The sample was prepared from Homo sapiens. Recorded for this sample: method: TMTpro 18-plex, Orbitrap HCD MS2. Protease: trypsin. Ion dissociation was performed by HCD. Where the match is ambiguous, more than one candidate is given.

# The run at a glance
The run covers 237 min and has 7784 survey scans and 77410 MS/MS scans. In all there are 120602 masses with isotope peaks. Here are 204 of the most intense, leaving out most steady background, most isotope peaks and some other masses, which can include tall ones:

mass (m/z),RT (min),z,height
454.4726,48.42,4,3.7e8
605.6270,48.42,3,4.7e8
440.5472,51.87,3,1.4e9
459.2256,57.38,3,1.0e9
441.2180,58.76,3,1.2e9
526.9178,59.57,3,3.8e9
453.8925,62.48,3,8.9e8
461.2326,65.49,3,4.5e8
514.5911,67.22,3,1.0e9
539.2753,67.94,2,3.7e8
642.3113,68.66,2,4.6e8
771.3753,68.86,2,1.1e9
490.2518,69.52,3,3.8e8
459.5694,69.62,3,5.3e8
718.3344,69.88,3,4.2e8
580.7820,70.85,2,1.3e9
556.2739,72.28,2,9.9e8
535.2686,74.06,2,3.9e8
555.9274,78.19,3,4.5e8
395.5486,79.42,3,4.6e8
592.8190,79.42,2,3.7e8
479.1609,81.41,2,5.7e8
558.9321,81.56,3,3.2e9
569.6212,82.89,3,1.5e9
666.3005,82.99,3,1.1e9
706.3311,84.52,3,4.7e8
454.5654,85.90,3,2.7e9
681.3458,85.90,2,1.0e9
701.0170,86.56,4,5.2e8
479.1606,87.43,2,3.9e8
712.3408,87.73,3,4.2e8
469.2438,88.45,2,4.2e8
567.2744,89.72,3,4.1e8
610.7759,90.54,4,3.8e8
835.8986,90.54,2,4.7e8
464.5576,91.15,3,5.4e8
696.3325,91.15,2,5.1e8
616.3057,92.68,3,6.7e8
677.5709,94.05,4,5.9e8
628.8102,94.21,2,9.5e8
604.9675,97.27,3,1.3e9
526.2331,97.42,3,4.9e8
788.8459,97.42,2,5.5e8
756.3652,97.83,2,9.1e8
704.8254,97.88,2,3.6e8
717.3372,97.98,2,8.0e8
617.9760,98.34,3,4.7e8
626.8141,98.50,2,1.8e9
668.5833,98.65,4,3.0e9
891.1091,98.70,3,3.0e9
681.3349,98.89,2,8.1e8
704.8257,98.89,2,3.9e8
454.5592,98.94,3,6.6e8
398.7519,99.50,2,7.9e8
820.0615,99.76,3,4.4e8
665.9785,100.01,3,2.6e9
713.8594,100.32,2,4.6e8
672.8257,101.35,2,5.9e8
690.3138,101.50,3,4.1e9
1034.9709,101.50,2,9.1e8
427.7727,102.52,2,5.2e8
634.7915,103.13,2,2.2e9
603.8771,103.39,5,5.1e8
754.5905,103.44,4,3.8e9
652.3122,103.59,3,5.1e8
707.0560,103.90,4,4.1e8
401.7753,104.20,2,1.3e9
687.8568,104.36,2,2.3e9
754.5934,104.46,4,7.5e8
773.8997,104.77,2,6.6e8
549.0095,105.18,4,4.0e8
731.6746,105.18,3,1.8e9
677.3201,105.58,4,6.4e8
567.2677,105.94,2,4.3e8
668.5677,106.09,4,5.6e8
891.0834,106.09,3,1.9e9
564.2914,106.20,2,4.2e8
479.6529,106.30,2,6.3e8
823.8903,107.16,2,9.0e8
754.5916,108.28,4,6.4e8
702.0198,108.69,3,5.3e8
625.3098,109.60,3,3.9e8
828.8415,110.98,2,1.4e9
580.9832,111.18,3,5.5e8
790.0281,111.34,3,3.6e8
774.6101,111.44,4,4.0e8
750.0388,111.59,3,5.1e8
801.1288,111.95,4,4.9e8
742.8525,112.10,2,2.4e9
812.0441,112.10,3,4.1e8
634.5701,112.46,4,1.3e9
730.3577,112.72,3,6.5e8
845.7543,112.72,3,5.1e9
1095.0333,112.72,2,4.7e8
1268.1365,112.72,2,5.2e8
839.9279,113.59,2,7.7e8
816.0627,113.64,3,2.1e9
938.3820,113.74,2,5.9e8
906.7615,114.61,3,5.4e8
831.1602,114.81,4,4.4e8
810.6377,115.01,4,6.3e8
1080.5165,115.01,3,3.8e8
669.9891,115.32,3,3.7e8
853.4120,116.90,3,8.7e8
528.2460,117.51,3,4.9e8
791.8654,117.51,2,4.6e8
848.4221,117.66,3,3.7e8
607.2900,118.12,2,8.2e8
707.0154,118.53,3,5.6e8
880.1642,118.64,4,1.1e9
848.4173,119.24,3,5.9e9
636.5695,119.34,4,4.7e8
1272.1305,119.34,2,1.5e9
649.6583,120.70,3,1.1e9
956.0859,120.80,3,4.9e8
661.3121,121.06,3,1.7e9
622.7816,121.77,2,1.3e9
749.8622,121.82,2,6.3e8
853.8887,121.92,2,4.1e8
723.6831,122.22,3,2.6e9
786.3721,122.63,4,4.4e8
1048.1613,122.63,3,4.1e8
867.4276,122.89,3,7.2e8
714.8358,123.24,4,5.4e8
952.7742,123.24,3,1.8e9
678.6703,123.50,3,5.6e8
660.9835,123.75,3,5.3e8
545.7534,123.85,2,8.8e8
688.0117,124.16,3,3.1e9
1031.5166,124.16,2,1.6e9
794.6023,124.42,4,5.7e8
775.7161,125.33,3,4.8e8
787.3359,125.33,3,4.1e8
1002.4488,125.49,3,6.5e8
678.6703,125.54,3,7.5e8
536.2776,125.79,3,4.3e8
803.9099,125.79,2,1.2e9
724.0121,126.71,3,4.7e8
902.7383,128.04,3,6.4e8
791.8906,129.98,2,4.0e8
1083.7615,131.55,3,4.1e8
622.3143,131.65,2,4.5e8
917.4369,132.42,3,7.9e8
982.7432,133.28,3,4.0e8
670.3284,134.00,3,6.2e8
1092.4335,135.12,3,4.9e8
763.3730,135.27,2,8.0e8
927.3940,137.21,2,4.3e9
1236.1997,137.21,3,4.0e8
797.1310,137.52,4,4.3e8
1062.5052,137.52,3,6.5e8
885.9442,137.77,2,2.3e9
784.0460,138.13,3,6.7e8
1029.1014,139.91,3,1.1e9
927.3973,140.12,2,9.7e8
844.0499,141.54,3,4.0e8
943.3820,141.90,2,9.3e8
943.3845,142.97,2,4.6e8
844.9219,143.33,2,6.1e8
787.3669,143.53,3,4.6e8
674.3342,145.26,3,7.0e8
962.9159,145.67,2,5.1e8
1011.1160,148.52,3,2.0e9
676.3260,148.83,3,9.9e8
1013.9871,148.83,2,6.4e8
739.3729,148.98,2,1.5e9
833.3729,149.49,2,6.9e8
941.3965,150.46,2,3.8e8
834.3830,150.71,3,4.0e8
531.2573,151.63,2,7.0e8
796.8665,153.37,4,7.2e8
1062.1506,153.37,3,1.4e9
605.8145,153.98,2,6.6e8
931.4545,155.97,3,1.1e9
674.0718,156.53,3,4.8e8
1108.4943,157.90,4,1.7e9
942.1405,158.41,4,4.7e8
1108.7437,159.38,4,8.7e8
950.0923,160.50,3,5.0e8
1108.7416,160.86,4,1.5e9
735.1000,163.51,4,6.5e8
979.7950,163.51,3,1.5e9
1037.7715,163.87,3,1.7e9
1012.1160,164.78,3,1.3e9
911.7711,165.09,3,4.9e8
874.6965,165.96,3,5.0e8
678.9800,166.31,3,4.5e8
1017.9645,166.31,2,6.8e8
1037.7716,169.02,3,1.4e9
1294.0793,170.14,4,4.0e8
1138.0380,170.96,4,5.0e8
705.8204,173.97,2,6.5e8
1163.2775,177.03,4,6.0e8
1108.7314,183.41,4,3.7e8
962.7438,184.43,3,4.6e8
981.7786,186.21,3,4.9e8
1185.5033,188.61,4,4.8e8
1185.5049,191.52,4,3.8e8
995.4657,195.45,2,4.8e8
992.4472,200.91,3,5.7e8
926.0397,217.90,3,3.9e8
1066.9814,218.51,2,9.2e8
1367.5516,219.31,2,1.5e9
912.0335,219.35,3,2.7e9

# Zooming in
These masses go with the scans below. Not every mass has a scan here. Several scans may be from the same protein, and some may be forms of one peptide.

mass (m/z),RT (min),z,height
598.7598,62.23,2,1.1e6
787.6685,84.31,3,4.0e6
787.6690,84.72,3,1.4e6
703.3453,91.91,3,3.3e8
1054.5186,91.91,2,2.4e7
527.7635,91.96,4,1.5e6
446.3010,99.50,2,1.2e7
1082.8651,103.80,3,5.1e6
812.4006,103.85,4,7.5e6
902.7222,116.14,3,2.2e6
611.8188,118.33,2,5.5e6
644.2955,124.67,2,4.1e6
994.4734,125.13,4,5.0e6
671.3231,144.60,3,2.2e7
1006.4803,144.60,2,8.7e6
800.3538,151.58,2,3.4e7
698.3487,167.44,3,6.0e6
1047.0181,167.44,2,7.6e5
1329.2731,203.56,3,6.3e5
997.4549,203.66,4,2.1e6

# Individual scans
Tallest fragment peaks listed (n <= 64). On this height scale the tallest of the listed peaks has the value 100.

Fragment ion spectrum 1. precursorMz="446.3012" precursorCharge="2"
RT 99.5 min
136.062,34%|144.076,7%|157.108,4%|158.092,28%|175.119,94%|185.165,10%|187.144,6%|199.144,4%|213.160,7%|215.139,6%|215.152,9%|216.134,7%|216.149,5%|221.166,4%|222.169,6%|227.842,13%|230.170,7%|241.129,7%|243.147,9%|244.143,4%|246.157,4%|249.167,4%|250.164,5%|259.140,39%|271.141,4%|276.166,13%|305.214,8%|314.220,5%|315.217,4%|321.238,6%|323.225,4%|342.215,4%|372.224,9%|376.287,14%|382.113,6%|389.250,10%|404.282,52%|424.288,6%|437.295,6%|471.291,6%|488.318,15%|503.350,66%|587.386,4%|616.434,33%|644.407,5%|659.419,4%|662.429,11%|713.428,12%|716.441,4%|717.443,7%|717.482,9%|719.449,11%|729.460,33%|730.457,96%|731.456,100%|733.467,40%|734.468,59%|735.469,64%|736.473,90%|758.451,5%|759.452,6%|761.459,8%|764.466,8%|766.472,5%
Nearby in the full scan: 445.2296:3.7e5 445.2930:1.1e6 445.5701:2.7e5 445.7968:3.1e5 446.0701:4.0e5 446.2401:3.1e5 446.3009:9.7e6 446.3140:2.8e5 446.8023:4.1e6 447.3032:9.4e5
Peak annotations: no ion series assigned
Top candidate: no peptide assigned

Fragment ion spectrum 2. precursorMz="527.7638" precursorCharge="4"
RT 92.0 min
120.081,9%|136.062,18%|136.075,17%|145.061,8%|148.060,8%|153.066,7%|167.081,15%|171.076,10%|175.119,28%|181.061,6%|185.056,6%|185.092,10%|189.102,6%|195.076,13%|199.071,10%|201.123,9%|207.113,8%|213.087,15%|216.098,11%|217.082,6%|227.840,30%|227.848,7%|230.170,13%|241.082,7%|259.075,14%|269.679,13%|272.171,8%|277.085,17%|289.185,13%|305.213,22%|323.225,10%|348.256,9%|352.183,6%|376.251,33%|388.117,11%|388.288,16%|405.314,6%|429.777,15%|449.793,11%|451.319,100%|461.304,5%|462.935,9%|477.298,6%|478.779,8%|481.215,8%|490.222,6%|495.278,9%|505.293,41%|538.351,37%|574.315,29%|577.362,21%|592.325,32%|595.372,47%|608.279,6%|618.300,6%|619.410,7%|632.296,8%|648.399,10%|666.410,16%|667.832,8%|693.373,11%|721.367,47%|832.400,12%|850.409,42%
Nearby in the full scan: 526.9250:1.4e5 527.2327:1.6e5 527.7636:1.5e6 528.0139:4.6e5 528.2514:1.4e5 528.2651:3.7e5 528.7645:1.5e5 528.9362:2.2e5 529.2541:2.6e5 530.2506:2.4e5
Peak annotations: 145.061 = int(GS) | 199.071 = int(ES-H2O) | 216.098 = int(SQ) | 217.082 = int(ES) | 259.075 = int(EM[Oxidation]-H2O) | 269.679 = y2^2+ | 277.085 = int(EM[Oxidation]) | 289.185 = y3-H2O^2+ | 305.213 = cleaved tag | 348.256 = a1 | 376.251 = b1 | 451.319 = y1 | 477.298 = a2 | 505.293 = b2 | 538.351 = y2 | 574.315 = b3-H2O | 577.362 = y3-H2O | 592.325 = b3 | 595.372 = y3 | 648.399 = y4-H2O | 666.410 = y4 | 693.373 = a4 | 721.367 = b4 | 832.400 = b5-H2O | 850.409 = b5
Top candidate: [TMTpro]-AESEEM[Oxidation]ETSQAGSK[TMTpro] - 0.99
From: Heat shock 70 kDa protein 4 (HSPA4, P34932)

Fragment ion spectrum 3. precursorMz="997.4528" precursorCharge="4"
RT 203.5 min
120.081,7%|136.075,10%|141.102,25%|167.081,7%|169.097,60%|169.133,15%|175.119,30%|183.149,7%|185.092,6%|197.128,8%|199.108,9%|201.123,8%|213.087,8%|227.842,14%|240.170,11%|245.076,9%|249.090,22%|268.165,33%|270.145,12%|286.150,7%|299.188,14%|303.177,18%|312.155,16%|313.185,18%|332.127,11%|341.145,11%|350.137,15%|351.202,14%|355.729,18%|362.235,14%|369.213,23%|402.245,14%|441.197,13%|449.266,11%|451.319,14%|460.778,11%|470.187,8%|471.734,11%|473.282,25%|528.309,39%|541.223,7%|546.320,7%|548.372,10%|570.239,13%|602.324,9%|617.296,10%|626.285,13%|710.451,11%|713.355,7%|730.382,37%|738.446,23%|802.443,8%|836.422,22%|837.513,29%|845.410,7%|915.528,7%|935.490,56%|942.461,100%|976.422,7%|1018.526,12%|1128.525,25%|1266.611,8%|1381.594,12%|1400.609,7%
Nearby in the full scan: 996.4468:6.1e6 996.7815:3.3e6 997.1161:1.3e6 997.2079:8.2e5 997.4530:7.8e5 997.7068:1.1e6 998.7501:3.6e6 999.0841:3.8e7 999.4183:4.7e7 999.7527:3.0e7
Peak annotations: 141.102 = int(PA-CO) | 169.097 = int(PA) | 169.133 = int(VP-CO) | 175.119 = y1 | 185.092 = int(PD-CO) | 197.128 = int(VP) | 199.108 = int(TP) | 201.123 = int(VT) | 213.087 = int(PD) | 245.076 = int(DE) | 249.090 = int(TM[Oxidation]) | 268.165 = int(PAV) | 286.150 = y2-NH3 | 303.177 = y2 | 312.155 = int(PVD) | 341.145 = int(PDQ) | 362.235 = b1 | 369.213 = int(PAVT) | 402.245 = y3 | 441.197 = int(PVDE) | 470.187 = int(EPDQ) | 471.734 = y8^2+ | 473.282 = y4 | 528.309 = b3-H3PO4 | 541.223 = int(PDQEA) | 570.239 = int(PVDEE) | 602.324 = y5 | 626.285 = b3 | 713.355 = y6-NH3 | 730.382 = y6 | 738.446 = b5-H3PO4 | 836.422 = b5 | 837.513 = b6-H3PO4 | 845.410 = y7 | 935.490 = b6 | 942.461 = y8 | 1018.526 = b7-H2O | 1128.525 = y10 | 1266.611 = b9-H3PO4
Top candidate: [TMTpro]-GPS[Phospho]PLVTM[Oxidation]T[Phospho]PAVPAVTPVDEESSDGEPDQEAVQR selected as M+1 - 0.50 / [TMTpro]-GPS[Phospho]PLVT[Phospho]M[Oxidation]TPAVPAVTPVDEESSDGEPDQEAVQR selected as M+1 - 0.20 / [TMTpro]-GPS[Phospho]PLVTM[Oxidation]TPAVPAVT[Phospho]PVDEESSDGEPDQEAVQR selected as M+1 - 0.15 / another sequence or form - 0.15
Localization is not certain.
From: Isoform 4 of Serine/threonine-protein kinase SIK3 (SIK3, Q9Y2K2-8), if the peptide is right

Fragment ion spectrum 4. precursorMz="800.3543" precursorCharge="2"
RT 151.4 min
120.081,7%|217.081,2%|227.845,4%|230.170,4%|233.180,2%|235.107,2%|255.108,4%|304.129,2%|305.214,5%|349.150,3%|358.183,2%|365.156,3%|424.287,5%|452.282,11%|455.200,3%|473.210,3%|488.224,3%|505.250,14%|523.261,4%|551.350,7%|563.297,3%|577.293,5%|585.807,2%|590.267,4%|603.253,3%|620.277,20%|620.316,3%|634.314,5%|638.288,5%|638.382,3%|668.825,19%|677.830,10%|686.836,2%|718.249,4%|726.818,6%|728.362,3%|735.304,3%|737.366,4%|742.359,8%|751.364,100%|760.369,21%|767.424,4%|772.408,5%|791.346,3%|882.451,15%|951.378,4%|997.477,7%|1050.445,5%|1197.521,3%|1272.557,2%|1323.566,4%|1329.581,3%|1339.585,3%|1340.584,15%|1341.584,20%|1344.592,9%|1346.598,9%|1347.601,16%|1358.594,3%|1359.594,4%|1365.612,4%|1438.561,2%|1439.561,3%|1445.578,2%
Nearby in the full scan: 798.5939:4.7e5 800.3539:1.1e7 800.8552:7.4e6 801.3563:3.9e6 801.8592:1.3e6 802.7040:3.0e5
Peak annotations: 120.081 = immonium F | 217.081 = int(SE) | 235.107 = y2-H3PO4 | 305.214 = cleaved tag | 349.150 = y3-H3PO4 | 424.287 = a1 | 452.282 = b1 | 505.250 = y4-H3PO4 | 551.350 = b2 | 577.293 = b7^2+ | 620.277 = y5-H3PO4 | 634.314 = b8^2+ | 638.382 = b3 | 668.825 = b9-H3PO4^2+ | 718.249 = y5 | 735.304 = y6-H3PO4 | 751.364 = prec-H3PO4^2+ | 767.424 = b4 | 791.346 = prec-H2O^2+ | 882.451 = b5 | 951.378 = y8-H3PO4 | 997.477 = b6 | 1050.445 = y9-H3PO4
Top candidate: [TMTpro]-FVSEDDRNS[Phospho]F - 0.99
From: Heat shock 70 kDa protein 4 (HSPA4, P34932)

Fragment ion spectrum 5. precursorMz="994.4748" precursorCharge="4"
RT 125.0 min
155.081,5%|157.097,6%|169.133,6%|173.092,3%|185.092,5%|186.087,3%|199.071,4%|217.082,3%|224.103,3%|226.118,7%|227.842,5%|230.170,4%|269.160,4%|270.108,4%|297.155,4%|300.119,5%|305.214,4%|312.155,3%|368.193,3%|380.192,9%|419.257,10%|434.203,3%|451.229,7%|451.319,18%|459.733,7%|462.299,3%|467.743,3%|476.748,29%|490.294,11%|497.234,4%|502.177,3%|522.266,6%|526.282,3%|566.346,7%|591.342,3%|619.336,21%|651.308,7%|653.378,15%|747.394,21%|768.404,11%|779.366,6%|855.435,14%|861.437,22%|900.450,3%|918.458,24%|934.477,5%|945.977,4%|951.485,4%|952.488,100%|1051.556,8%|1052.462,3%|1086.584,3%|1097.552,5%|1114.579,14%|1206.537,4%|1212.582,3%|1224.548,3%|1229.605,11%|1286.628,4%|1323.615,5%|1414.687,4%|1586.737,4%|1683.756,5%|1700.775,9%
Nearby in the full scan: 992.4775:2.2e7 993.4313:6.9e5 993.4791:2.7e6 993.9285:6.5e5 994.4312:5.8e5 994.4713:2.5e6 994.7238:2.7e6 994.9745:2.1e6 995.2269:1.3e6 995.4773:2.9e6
Peak annotations: 155.081 = int(GP) | 157.097 = int(PS-CO) | 173.092 = int(TA) | 185.092 = int(PS) | 186.087 = int(GQ) | 199.071 = int(TD-H2O) | 217.082 = int(TD) | 226.118 = int(PQ) | 297.155 = int(PQA) | 300.119 = int(PSD) | 305.214 = cleaved tag | 312.155 = int(PVD) | 368.193 = int(NGPV) | 380.192 = int(PGPQ) | 419.257 = b1 | 451.229 = int(PGPQA) | 451.319 = y1 | 462.299 = a2 | 467.743 = y6-H2O^2+ | 476.748 = y6^2+ | 490.294 = b2 | 497.234 = int(PVDGQ) | 502.177 = int(PSDSD) | 522.266 = int(PGPQAA) | 526.282 = y7^2+ | 566.346 = y2 | 591.342 = a3 | 619.336 = b3 | 653.378 = y3 | 747.394 = b4 | 768.404 = y4 | 855.435 = y5 | 861.437 = b5 | 900.450 = b6-H2O | 918.458 = b6 | 934.477 = y6-H2O | 952.488 = y6 | 1051.556 = y7 | 1086.584 = a8 | 1097.552 = b8-NH3 | 1114.579 = b8 | 1212.582 = b9-NH3 | 1229.605 = b9 | 1286.628 = b10 | 1414.687 = b11 | 1586.737 = b13 | 1683.756 = b14-NH3 | 1700.775 = b14
Top candidate: [TMTpro]-NAEQNGPVDGQGDNPGPQAAEQGTDTAVPSDSDK[TMTpro] - 0.99
From: Heat shock 70 kDa protein 4 (HSPA4, P34932)

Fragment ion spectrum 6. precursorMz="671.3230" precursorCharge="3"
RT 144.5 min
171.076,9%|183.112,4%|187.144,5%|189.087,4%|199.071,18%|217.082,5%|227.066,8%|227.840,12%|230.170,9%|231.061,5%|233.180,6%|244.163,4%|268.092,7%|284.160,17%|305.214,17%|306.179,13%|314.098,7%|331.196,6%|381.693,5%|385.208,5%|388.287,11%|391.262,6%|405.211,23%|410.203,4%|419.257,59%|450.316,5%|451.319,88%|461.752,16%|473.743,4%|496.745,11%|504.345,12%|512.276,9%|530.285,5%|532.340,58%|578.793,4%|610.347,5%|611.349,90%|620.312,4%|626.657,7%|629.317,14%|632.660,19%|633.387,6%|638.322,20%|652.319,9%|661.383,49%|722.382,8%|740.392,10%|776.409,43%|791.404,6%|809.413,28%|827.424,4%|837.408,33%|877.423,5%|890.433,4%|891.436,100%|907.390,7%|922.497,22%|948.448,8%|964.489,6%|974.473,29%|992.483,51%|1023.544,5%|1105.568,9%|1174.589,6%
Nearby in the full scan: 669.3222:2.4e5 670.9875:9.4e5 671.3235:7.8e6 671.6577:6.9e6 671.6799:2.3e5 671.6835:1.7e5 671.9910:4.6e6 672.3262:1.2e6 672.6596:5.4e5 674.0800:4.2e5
Peak annotations: 189.087 = int(DT-CO) | 199.071 = int(DT-H2O) | 217.082 = int(DT) | 231.061 = int(DD) | 305.214 = cleaved tag | 306.179 = y2^2+ | 391.262 = a1 | 405.211 = y4-H3PO4^2+ | 419.257 = b1 | 451.319 = y1 | 461.752 = y5-H3PO4^2+ | 504.345 = a2 | 512.276 = y6-H3PO4^2+ | 532.340 = b2 | 611.349 = y2 | 633.387 = a3 | 661.383 = b3 | 722.382 = y3-H2O | 740.392 = y3 | 776.409 = b4 | 809.413 = y4-H3PO4 | 891.436 = b5 | 907.390 = y4 | 922.497 = y5-H3PO4 | 964.489 = a6 | 974.473 = b6-H2O | 992.483 = b6 | 1023.544 = y6-H3PO4 | 1105.568 = b7 | 1174.589 = b8-H3PO4
Top candidate: [TMTpro]-NLEDDTLS[Phospho]EC[Carbamidomethyl]K[TMTpro] - 0.99
From: Zinc finger protein 638 (ZNF638, Q14966)

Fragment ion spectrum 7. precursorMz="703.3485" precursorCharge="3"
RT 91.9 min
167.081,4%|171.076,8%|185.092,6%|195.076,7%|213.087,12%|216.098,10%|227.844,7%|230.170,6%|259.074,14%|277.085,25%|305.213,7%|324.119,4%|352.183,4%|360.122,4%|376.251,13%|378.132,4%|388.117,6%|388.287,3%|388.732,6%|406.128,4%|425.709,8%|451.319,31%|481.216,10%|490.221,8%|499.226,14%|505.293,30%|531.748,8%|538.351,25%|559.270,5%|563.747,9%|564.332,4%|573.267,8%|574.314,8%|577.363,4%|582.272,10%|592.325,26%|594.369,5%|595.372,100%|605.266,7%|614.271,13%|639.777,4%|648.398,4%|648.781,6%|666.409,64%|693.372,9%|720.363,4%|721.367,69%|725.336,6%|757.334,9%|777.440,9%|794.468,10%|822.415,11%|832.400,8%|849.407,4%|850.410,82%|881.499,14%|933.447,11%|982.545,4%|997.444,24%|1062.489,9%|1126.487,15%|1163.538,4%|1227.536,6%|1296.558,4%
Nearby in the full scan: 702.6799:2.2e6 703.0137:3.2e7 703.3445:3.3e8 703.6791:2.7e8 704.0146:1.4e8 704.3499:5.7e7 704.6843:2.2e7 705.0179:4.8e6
The same neutral mass as scan 2, at another charge and at about the same time. Recurring here: scan 2's b2, b3, b4, b5, y1, y2, y3 and y4.
Peak annotations: 216.098 = int(SQ) | 259.074 = int(EM[Oxidation]-H2O) | 277.085 = int(EM[Oxidation]) | 305.213 = cleaved tag | 360.122 = int(M[Oxidation]ET-H2O) | 376.251 = b1 | 378.132 = int(M[Oxidation]ET) | 388.117 = int(EEM[Oxidation]-H2O) | 388.732 = y5-H2O^2+ | 406.128 = int(EEM[Oxidation]) | 451.319 = y1 | 505.293 = b2 | 538.351 = y2 | 564.332 = a3 | 574.314 = b3-H2O | 577.363 = y3-H2O | 592.325 = b3 | 595.372 = y3 | 648.398 = y4-H2O | 666.409 = y4 | 693.372 = a4 | 721.367 = b4 | 777.440 = y5-NH3 | 794.468 = y5 | 822.415 = a5 | 832.400 = b5-H2O | 850.410 = b5 | 881.499 = y6 | 933.447 = b6-CH4SO | 982.545 = y7 | 997.444 = b6 | 1062.489 = b7-CH4SO | 1126.487 = b7 | 1163.538 = b8-CH4SO | 1227.536 = b8 | 1296.558 = b9-H2O
Top candidate: [TMTpro]-AESEEM[Oxidation]ETSQAGSK[TMTpro] - 0.99
From: Heat shock 70 kDa protein 4 (HSPA4, P34932)

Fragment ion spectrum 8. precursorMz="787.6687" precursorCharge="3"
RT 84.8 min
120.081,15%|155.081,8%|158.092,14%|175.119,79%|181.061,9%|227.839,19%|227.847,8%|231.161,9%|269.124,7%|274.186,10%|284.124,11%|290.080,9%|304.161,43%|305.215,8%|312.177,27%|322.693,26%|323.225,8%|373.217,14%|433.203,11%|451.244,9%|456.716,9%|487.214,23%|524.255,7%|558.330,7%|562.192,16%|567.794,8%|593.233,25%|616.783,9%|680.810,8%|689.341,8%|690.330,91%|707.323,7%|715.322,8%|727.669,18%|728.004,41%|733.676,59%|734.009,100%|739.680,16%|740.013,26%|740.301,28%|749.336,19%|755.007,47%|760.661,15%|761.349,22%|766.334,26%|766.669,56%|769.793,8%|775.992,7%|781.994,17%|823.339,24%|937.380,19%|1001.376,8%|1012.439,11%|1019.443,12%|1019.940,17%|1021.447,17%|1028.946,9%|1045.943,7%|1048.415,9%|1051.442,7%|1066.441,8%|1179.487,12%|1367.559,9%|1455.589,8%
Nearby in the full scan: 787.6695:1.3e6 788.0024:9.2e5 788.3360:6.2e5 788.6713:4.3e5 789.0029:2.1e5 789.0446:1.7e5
Peak annotations: 120.081 = immonium F | 158.092 = y1-NH3 | 175.119 = y1 | 231.161 = b1^2+ | 304.161 = y2 | 305.215 = cleaved tag | 322.693 = b3-H3PO4^2+ | 373.217 = b4-H3PO4^2+ | 433.203 = y3 | 456.716 = b5-H2O^2+ | 558.330 = b2-NH3 | 567.794 = b8-H3PO4^2+ | 593.233 = y4 | 616.783 = b8^2+ | 680.810 = b9^2+ | 740.301 = y5 | 755.007 = prec-H3PO4^3+ | 766.334 = prec-CH4SO^3+ | 766.669 = prec-CH4SO^3+ 13C | 781.994 = prec-NH3^3+ | 823.339 = y6-CH4SO | 937.380 = y7-CH4SO | 1001.376 = y7 | 1179.487 = y9-CH4SO | 1367.559 = y11-CH4SO
Top candidate: [TMTpro]-RNS[Phospho]TSSTNQNM[Oxidation]FC[Carbamidomethyl]EER - 0.95
From: GATOR1 complex protein DEPDC5 (DEPDC5, O75140)

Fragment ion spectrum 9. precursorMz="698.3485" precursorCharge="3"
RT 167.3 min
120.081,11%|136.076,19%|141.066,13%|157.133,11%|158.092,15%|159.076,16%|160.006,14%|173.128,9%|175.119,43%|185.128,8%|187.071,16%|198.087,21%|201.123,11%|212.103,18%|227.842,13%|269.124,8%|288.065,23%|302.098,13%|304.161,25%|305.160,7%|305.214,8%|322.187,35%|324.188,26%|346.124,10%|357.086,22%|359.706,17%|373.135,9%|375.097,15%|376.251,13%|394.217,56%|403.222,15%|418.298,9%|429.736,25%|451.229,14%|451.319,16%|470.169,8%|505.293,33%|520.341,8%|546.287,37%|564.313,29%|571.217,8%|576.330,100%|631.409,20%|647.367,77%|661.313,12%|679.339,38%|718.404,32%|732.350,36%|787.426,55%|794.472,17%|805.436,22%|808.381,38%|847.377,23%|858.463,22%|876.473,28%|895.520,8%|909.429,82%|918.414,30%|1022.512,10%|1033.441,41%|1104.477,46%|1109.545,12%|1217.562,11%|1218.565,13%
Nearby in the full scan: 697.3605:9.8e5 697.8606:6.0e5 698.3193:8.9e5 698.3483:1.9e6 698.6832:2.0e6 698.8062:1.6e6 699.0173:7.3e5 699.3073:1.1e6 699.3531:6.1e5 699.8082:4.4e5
Peak annotations: 141.066 = int(AS-H2O) | 157.133 = int(AL-CO) | 158.092 = y1-NH3 | 159.076 = int(AS) | 175.119 = y1 | 185.128 = int(AL) | 187.071 = int(AD) | 302.098 = int(DAD) | 304.161 = y2 | 305.214 = cleaved tag | 373.135 = int(ADAD) | 376.251 = b1 | 505.293 = b2 | 546.287 = y4 | 576.330 = b3 | 647.367 = b4 | 661.313 = y5 | 718.404 = b5 | 732.350 = y6 | 787.426 = b6-H2O | 805.436 = b6 | 847.377 = y7 | 858.463 = b7-H2O | 876.473 = b7 | 918.414 = y8 | 1033.441 = y9 | 1104.477 = y10 | 1217.562 = y11 | 1218.565 = y11 13C
Top candidate: [TMTpro]-AEAAASALADADADLEER - 0.99
From: Charged multivesicular body protein 2a (CHMP2A, O43633)

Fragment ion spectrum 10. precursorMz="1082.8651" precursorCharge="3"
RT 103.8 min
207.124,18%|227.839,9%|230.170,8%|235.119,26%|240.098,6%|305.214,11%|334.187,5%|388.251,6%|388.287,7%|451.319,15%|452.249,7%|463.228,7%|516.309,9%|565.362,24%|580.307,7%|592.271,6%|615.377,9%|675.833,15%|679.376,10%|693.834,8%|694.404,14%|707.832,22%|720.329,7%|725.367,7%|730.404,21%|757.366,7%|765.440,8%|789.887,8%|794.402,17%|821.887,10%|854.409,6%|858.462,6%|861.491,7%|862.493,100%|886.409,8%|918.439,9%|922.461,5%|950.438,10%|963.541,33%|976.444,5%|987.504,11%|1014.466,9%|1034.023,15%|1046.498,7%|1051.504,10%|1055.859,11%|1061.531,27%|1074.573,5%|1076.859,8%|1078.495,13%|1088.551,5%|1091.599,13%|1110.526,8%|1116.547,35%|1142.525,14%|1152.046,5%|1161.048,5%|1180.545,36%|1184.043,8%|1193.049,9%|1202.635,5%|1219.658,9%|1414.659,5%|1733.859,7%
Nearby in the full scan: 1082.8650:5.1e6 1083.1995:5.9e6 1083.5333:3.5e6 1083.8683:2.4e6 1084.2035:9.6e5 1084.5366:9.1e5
Peak annotations: 207.124 = int(PH-CO) | 235.119 = int(PH) | 305.214 = cleaved tag | 334.187 = int(PHV) | 451.319 = y1 | 452.249 = b1 | 463.228 = int(EPHV) | 516.309 = b2-CH4SO | 565.362 = y2 | 580.307 = b2 | 592.271 = int(PHVEE) | 615.377 = b3-CH4SO | 679.376 = b3 | 694.404 = y3 | 707.832 = b9^2+ | 720.329 = int(PHVEEQ) | 730.404 = b4-CH4SO | 757.366 = b10^2+ | 765.440 = y4 | 794.402 = b4 | 821.887 = b11^2+ | 858.462 = b5-CH4SO | 862.493 = y5 | 886.409 = b12^2+ | 922.461 = b5 | 950.438 = b13^2+ | 963.541 = y6 | 987.504 = b6-CH4SO | 1014.466 = b14^2+ | 1034.023 = y15^2+ | 1051.504 = b6 | 1061.531 = prec-CH4SO^3+ | 1074.573 = y7-NH3 | 1076.859 = prec-H2O^3+ | 1078.495 = b15^2+ | 1091.599 = y7 | 1116.547 = b7-CH4SO | 1142.525 = b16^2+ | 1180.545 = b7 | 1184.043 = b17-H2O^2+ | 1193.049 = b17^2+ | 1202.635 = y8-NH3 | 1219.658 = y8 | 1414.659 = b9 | 1733.859 = y12
Top candidate: [TMTpro]-M[Oxidation]QVDQEEPHVEEQQQQTPAENK[TMTpro] - 0.99
From: Heat shock 70 kDa protein 4 (HSPA4, P34932)

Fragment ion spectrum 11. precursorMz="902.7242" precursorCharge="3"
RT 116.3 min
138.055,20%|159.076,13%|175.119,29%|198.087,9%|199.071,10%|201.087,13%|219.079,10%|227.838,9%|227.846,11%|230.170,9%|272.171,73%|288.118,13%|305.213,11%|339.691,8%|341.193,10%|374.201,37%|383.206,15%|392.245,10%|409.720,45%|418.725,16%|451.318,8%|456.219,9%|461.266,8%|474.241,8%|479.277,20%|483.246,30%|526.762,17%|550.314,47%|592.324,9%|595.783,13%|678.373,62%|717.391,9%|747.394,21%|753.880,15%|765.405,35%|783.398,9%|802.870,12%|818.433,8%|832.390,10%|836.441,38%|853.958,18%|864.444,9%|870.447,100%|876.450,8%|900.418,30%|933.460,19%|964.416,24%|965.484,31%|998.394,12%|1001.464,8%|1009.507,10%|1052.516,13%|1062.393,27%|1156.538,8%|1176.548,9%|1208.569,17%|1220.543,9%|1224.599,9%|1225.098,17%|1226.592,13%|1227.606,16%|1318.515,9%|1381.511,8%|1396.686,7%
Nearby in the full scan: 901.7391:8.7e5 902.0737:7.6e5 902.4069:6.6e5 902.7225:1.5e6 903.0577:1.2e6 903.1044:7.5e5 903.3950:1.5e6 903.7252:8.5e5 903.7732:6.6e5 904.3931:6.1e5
Peak annotations: 159.076 = int(SA) | 175.119 = y1 | 201.087 = int(AE) | 219.079 = int(AM[Oxidation]) | 272.171 = y2 | 288.118 = int(SAE) | 305.213 = cleaved tag | 341.193 = y3-H3PO4 | 392.245 = b1 | 456.219 = y4-H3PO4 | 461.266 = b2-H2O | 479.277 = b2 | 550.314 = b3 | 678.373 = b4 | 747.394 = b5-H2O | 765.405 = b5 | 818.433 = b6-H2O | 836.441 = b6 | 964.416 = y8-H3PO4 | 965.484 = b7 | 998.394 = y8-CH4SO | 1052.516 = b8 | 1062.393 = y8 | 1208.569 = b10-H2O | 1381.511 = y11 | 1396.686 = b12
Top candidate: [TMTpro]-SSAQSAESSSVAM[Oxidation]TPTYM[Oxidation]DS[Phospho]PR - 0.99
From: GATOR1 complex protein DEPDC5 (DEPDC5, O75140)

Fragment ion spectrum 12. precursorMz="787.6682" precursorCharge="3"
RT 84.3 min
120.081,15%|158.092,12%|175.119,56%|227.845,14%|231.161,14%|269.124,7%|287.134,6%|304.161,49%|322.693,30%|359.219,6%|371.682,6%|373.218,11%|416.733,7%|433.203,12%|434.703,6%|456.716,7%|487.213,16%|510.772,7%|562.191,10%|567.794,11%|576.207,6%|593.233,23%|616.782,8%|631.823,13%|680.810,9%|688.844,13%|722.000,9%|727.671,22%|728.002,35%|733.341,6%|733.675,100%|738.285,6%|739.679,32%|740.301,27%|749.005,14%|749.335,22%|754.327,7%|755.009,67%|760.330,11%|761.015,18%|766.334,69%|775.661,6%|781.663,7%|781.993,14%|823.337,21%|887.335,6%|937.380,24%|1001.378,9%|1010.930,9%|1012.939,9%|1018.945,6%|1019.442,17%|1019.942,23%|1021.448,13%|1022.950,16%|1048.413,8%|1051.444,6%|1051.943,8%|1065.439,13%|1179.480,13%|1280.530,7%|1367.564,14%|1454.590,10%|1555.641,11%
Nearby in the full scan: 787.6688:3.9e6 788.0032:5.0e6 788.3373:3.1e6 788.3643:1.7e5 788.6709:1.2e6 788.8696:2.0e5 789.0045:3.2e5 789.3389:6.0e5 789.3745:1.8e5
Same precursor as scan 8. Recurring here: that scan's b8^2+, b9^2+, y1, y2, y3, y4, y5 and y7.
Peak annotations: 120.081 = immonium F | 158.092 = y1-NH3 | 175.119 = y1 | 231.161 = b1^2+ | 287.134 = y2-NH3 | 304.161 = y2 | 322.693 = b3-H3PO4^2+ | 371.682 = b3^2+ | 373.218 = b4-H3PO4^2+ | 416.733 = b5-H3PO4^2+ | 433.203 = y3 | 456.716 = b5-H2O^2+ | 510.772 = b7-H3PO4^2+ | 567.794 = b8-H3PO4^2+ | 576.207 = y4-NH3 | 593.233 = y4 | 616.782 = b8^2+ | 631.823 = b9-H3PO4^2+ | 680.810 = b9^2+ | 688.844 = b10-H3PO4^2+ | 740.301 = y5 | 755.009 = prec-H3PO4^3+ | 766.334 = prec-CH4SO^3+ | 781.663 = prec-H2O^3+ | 781.993 = prec-NH3^3+ | 823.337 = y6-CH4SO | 887.335 = y6 | 937.380 = y7-CH4SO | 1001.378 = y7 | 1065.439 = y8-CH4SO | 1179.480 = y9-CH4SO | 1280.530 = y10-CH4SO | 1367.564 = y11-CH4SO | 1454.590 = y12-CH4SO | 1555.641 = y13-CH4SO
Top candidate: [TMTpro]-RNS[Phospho]TSSTNQNM[Oxidation]FC[Carbamidomethyl]EER - 0.98
From: GATOR1 complex protein DEPDC5 (DEPDC5, O75140)

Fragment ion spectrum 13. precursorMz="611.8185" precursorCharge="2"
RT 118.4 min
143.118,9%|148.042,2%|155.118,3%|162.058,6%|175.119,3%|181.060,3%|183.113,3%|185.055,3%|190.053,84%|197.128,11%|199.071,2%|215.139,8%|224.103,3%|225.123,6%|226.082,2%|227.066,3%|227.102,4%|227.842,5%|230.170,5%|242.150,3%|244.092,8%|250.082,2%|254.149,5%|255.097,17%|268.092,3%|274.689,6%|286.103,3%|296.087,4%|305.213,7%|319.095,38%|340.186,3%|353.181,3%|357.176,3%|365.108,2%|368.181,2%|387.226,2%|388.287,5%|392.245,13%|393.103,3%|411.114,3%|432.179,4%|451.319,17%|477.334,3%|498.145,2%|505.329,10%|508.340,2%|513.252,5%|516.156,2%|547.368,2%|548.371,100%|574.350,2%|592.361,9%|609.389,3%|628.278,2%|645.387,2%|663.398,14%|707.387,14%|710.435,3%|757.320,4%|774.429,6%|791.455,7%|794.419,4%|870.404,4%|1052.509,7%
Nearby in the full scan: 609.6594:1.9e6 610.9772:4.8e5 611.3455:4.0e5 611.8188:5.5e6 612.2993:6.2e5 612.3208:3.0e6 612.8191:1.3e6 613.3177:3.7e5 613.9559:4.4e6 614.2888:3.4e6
Peak annotations: 162.058 = a1 | 190.053 = b1 | 242.150 = int(LQ) | 244.092 = int(QD) | 255.097 = b2-CH4SO | 305.213 = cleaved tag | 319.095 = b2 | 357.176 = int(LQD) | 368.181 = b3-CH4SO | 387.226 = y4-H2O^2+ | 432.179 = b3 | 451.319 = y1 | 548.371 = y2 | 645.387 = y3-H2O | 663.398 = y3 | 774.429 = y4-NH3 | 791.455 = y4
Top candidate: [Acetyl]-M[Oxidation]ELQDPK[TMTpro] - 0.99
From: Sodium-coupled neutral amino acid transporter 5 (SLC38A5, Q8WUX1)

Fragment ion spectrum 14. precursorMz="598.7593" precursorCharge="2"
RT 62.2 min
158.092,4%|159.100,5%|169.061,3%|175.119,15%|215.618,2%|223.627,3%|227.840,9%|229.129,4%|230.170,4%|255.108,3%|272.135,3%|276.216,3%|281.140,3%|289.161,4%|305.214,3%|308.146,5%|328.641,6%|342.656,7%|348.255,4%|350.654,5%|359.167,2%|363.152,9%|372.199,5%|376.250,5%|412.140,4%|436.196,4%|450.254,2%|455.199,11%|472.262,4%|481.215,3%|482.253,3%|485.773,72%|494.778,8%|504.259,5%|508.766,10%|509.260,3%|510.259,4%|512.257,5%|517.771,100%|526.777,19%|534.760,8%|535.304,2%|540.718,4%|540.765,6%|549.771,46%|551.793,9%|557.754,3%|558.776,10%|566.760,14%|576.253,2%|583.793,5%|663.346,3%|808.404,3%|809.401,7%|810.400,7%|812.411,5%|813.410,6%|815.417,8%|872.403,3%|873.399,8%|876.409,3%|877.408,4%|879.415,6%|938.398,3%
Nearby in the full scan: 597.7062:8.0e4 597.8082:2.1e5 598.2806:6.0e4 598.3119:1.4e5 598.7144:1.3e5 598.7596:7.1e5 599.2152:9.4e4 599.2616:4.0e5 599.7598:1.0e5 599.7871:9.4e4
Peak annotations: 158.092 = y1-NH3 | 175.119 = y1 | 272.135 = y2-NH3 | 289.161 = y2 | 305.214 = cleaved tag | 348.255 = a1 | 372.199 = y3-CH4SO | 376.250 = b1 | 436.196 = y3 | 549.771 = prec-H3PO4^2+ | 566.760 = prec-CH4SO^2+ | 576.253 = y5-H3PO4 | 663.346 = b4-H3PO4
Top candidate: [TMTpro]-AM[Oxidation]GT[Phospho]M[Oxidation]NR - 0.99
From: Charged multivesicular body protein 2a (CHMP2A, O43633)

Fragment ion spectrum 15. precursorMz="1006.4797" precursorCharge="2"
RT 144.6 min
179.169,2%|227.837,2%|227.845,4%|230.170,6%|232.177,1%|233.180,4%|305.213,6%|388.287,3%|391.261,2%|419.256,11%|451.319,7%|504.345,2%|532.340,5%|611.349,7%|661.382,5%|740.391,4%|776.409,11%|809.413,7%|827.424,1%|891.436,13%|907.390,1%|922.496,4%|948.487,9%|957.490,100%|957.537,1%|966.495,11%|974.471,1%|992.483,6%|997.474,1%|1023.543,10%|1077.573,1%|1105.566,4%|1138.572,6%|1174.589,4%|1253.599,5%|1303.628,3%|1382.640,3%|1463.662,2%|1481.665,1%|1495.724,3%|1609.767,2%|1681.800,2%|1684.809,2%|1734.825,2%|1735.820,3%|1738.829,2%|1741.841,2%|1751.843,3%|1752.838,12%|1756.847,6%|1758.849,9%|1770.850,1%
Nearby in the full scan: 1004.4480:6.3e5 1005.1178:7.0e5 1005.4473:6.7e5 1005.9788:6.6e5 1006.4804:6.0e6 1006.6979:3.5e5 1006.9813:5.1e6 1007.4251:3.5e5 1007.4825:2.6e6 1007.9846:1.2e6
The same neutral mass as scan 6, in a different charge state and at about the same time. Shared peaks include scan 6's b4, b5, b6, b7, y1, y2, y3 and y4.
Peak annotations: 305.213 = cleaved tag | 391.261 = a1 | 419.256 = b1 | 451.319 = y1 | 504.345 = a2 | 532.340 = b2 | 611.349 = y2 | 661.382 = b3 | 740.391 = y3 | 776.409 = b4 | 809.413 = y4-H3PO4 | 891.436 = b5 | 907.390 = y4 | 922.496 = y5-H3PO4 | 957.490 = prec-H3PO4^2+ | 974.471 = b6-H2O | 992.483 = b6 | 997.474 = prec-H2O^2+ | 1023.543 = y6-H3PO4 | 1077.573 = a7 | 1105.566 = b7 | 1138.572 = y7-H3PO4 | 1174.589 = b8-H3PO4 | 1253.599 = y8-H3PO4 | 1303.628 = b9-H3PO4 | 1382.640 = y9-H3PO4 | 1463.662 = b10-H3PO4 | 1495.724 = y10-H3PO4
Top candidate: [TMTpro]-NLEDDTLS[Phospho]EC[Carbamidomethyl]K[TMTpro] - 0.99
From: Zinc finger protein 638 (ZNF638, Q14966)

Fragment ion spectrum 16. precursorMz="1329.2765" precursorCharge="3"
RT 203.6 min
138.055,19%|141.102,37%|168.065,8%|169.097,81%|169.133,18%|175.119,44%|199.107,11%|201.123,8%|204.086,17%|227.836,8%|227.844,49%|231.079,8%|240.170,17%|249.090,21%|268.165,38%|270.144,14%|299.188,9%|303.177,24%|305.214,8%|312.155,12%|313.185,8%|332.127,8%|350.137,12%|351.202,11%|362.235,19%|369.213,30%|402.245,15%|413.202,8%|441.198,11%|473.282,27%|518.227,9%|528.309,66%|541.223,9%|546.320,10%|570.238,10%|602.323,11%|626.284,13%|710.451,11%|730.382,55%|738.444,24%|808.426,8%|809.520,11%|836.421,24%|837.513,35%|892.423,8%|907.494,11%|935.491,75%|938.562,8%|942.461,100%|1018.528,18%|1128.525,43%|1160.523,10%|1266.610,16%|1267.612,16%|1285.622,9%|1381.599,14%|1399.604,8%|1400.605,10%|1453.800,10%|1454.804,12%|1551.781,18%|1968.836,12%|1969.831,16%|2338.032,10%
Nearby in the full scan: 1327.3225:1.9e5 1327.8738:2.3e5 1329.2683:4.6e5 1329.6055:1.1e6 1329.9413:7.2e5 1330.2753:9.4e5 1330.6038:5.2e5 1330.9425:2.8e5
Peak annotations: 141.102 = int(PA-CO) | 169.097 = int(PA) | 175.119 = y1 | 199.107 = int(TP) | 201.123 = int(VT) | 231.079 = int(TM[Oxidation]-H2O) | 249.090 = int(TM[Oxidation]) | 268.165 = int(PAV) | 270.144 = int(TPA) | 303.177 = y2 | 305.214 = cleaved tag | 312.155 = int(PVD) | 332.127 = int(TM[Oxidation]T-H2O) | 350.137 = int(TM[Oxidation]T) | 362.235 = b1 | 369.213 = int(TPAV) | 402.245 = y3 | 413.202 = int(TPVD) | 441.198 = int(PVDE) | 473.282 = y4 | 528.309 = b3-H3PO4 | 541.223 = int(PDQEA) | 570.238 = int(PVDEE) | 602.323 = y5 | 626.284 = b3 | 730.382 = y6 | 738.444 = b5-H3PO4 | 808.426 = a5 | 836.421 = b5 | 837.513 = b6-H3PO4 | 907.494 = a6 | 935.491 = b6 | 938.562 = b7-H3PO4 | 942.461 = y8 | 1018.528 = b7-H2O | 1128.525 = y10 | 1266.610 = b9-H2O | 1267.612 = b9-H2O 13C | 1399.604 = y13-H3PO4 | 1400.605 = y13-H3PO4 13C | 1453.800 = b12-H3PO4 | 1454.804 = b12-H3PO4 13C | 1551.781 = b12 | 1968.836 = y18-H3PO4 | 1969.831 = y18-H3PO4 13C
Top candidate: [TMTpro]-GPS[Phospho]PLVTM[Oxidation]TPAVPAVTPVDEES[Phospho]SDGEPDQEAVQR - 0.40 / [TMTpro]-GPS[Phospho]PLVTM[Oxidation]TPAVPAVTPVDEESS[Phospho]DGEPDQEAVQR - 0.30 / [TMTpro]-GPS[Phospho]PLVTM[Oxidation]TPAVPAVT[Phospho]PVDEESSDGEPDQEAVQR - 0.15
Localization is not certain.
From: Isoform 4 of Serine/threonine-protein kinase SIK3 (SIK3, Q9Y2K2-8)

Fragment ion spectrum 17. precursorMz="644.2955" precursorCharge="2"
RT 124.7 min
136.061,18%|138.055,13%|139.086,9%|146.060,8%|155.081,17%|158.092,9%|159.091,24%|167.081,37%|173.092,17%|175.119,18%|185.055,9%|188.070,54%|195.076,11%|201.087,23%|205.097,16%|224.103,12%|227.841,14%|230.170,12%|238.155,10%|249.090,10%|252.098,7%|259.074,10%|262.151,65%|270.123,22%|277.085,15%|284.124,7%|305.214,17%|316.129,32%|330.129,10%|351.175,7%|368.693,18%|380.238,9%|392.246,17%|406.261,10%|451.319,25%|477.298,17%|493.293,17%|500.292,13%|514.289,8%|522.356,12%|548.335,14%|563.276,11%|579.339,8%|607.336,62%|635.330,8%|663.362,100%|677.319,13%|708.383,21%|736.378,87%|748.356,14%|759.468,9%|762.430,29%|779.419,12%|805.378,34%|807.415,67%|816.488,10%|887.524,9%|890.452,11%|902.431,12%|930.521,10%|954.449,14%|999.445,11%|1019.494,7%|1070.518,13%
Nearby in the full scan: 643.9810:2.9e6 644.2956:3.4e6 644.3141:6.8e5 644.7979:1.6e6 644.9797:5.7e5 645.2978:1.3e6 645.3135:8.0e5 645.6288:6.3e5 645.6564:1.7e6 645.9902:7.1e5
Peak annotations: 159.091 = immonium W | 205.097 = y1 | 305.214 = cleaved tag | 316.129 = y2-H2O | 392.246 = b1 | 493.293 = b2 | 579.339 = a3 | 607.336 = b3 | 708.383 = a4 | 736.378 = b4 | 779.419 = a5 | 807.415 = b5 | 890.452 = b6-CH4SO | 954.449 = b6 | 1019.494 = b7-CH4SO
Top candidate: [TMTpro]-STNEAM[Oxidation]EW - 0.99
From: Heat shock 70 kDa protein 4 (HSPA4, P34932)

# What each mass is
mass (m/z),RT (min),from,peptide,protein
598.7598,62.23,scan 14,[TMTpro]-AM[Oxidation]GT[Phospho]M[Oxidation]NR,CHMP2A
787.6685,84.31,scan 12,[TMTpro]-RNS[Phospho]TSSTNQNM[Oxidation]FC[Carbamidomethyl]EER,DEPDC5
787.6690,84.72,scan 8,[TMTpro]-RNS[Phospho]TSSTNQNM[Oxidation]FC[Carbamidomethyl]EER,DEPDC5
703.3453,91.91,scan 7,[TMTpro]-AESEEM[Oxidation]ETSQAGSK[TMTpro],HSPA4
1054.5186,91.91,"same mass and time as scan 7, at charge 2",[TMTpro]-AESEEM[Oxidation]ETSQAGSK[TMTpro],HSPA4
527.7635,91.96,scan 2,[TMTpro]-AESEEM[Oxidation]ETSQAGSK[TMTpro],HSPA4
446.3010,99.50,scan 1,unlabelled,-
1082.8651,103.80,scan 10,[TMTpro]-M[Oxidation]QVDQEEPHVEEQQQQTPAENK[TMTpro],HSPA4
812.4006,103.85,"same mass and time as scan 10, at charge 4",[TMTpro]-M[Oxidation]QVDQEEPHVEEQQQQTPAENK[TMTpro],HSPA4
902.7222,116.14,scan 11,[TMTpro]-SSAQSAESSSVAM[Oxidation]TPTYM[Oxidation]DS[Phospho]PR,DEPDC5
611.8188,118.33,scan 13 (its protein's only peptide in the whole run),[Acetyl]-M[Oxidation]ELQDPK[TMTpro],SLC38A5 (rests on one peptide)
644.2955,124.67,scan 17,[TMTpro]-STNEAM[Oxidation]EW,HSPA4
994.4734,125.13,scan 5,[TMTpro]-NAEQNGPVDGQGDNPGPQAAEQGTDTAVPSDSDK[TMTpro],HSPA4
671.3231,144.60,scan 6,[TMTpro]-NLEDDTLS[Phospho]EC[Carbamidomethyl]K[TMTpro],ZNF638
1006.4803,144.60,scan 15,[TMTpro]-NLEDDTLS[Phospho]EC[Carbamidomethyl]K[TMTpro],ZNF638
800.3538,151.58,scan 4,[TMTpro]-FVSEDDRNS[Phospho]F,HSPA4
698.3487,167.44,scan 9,[TMTpro]-AEAAASALADADADLEER,CHMP2A
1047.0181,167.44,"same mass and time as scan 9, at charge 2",[TMTpro]-AEAAASALADADADLEER,CHMP2A
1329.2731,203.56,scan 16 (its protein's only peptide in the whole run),[TMTpro]-GPS[Phospho]PLVTM[Oxidation]TPAVPAVTPVDEES[Phospho]SDGEPDQEAVQR (site uncertain),SIK3 (rests on one peptide)
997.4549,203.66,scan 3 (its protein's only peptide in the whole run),[TMTpro]-GPS[Phospho]PLVTM[Oxidation]T[Phospho]PAVPAVTPVDEESSDGEPDQEAVQR selected as M+1 (only a guess),"SIK3, if the peptide is right (rests on one peptide)"

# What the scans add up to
- Scans 2, 4, 5, 7, 10 and 17: 5 peptides of Heat shock 70 kDa protein 4 (HSPA4, P34932). These scans cover residues 522-557, 639-648, 737-744 and 799-832 of its 840 residues.
- Scans 8, 11 and 12: 2 peptides of GATOR1 complex protein DEPDC5 (DEPDC5, O75140). These scans cover residues 1066-1087 and 1528-1543 of its 1603 residues.
- Scans 9 and 14: 2 peptides of Charged multivesicular body protein 2a (CHMP2A, O43633). These scans cover residues 109-115 and 198-215 of its 222 residues.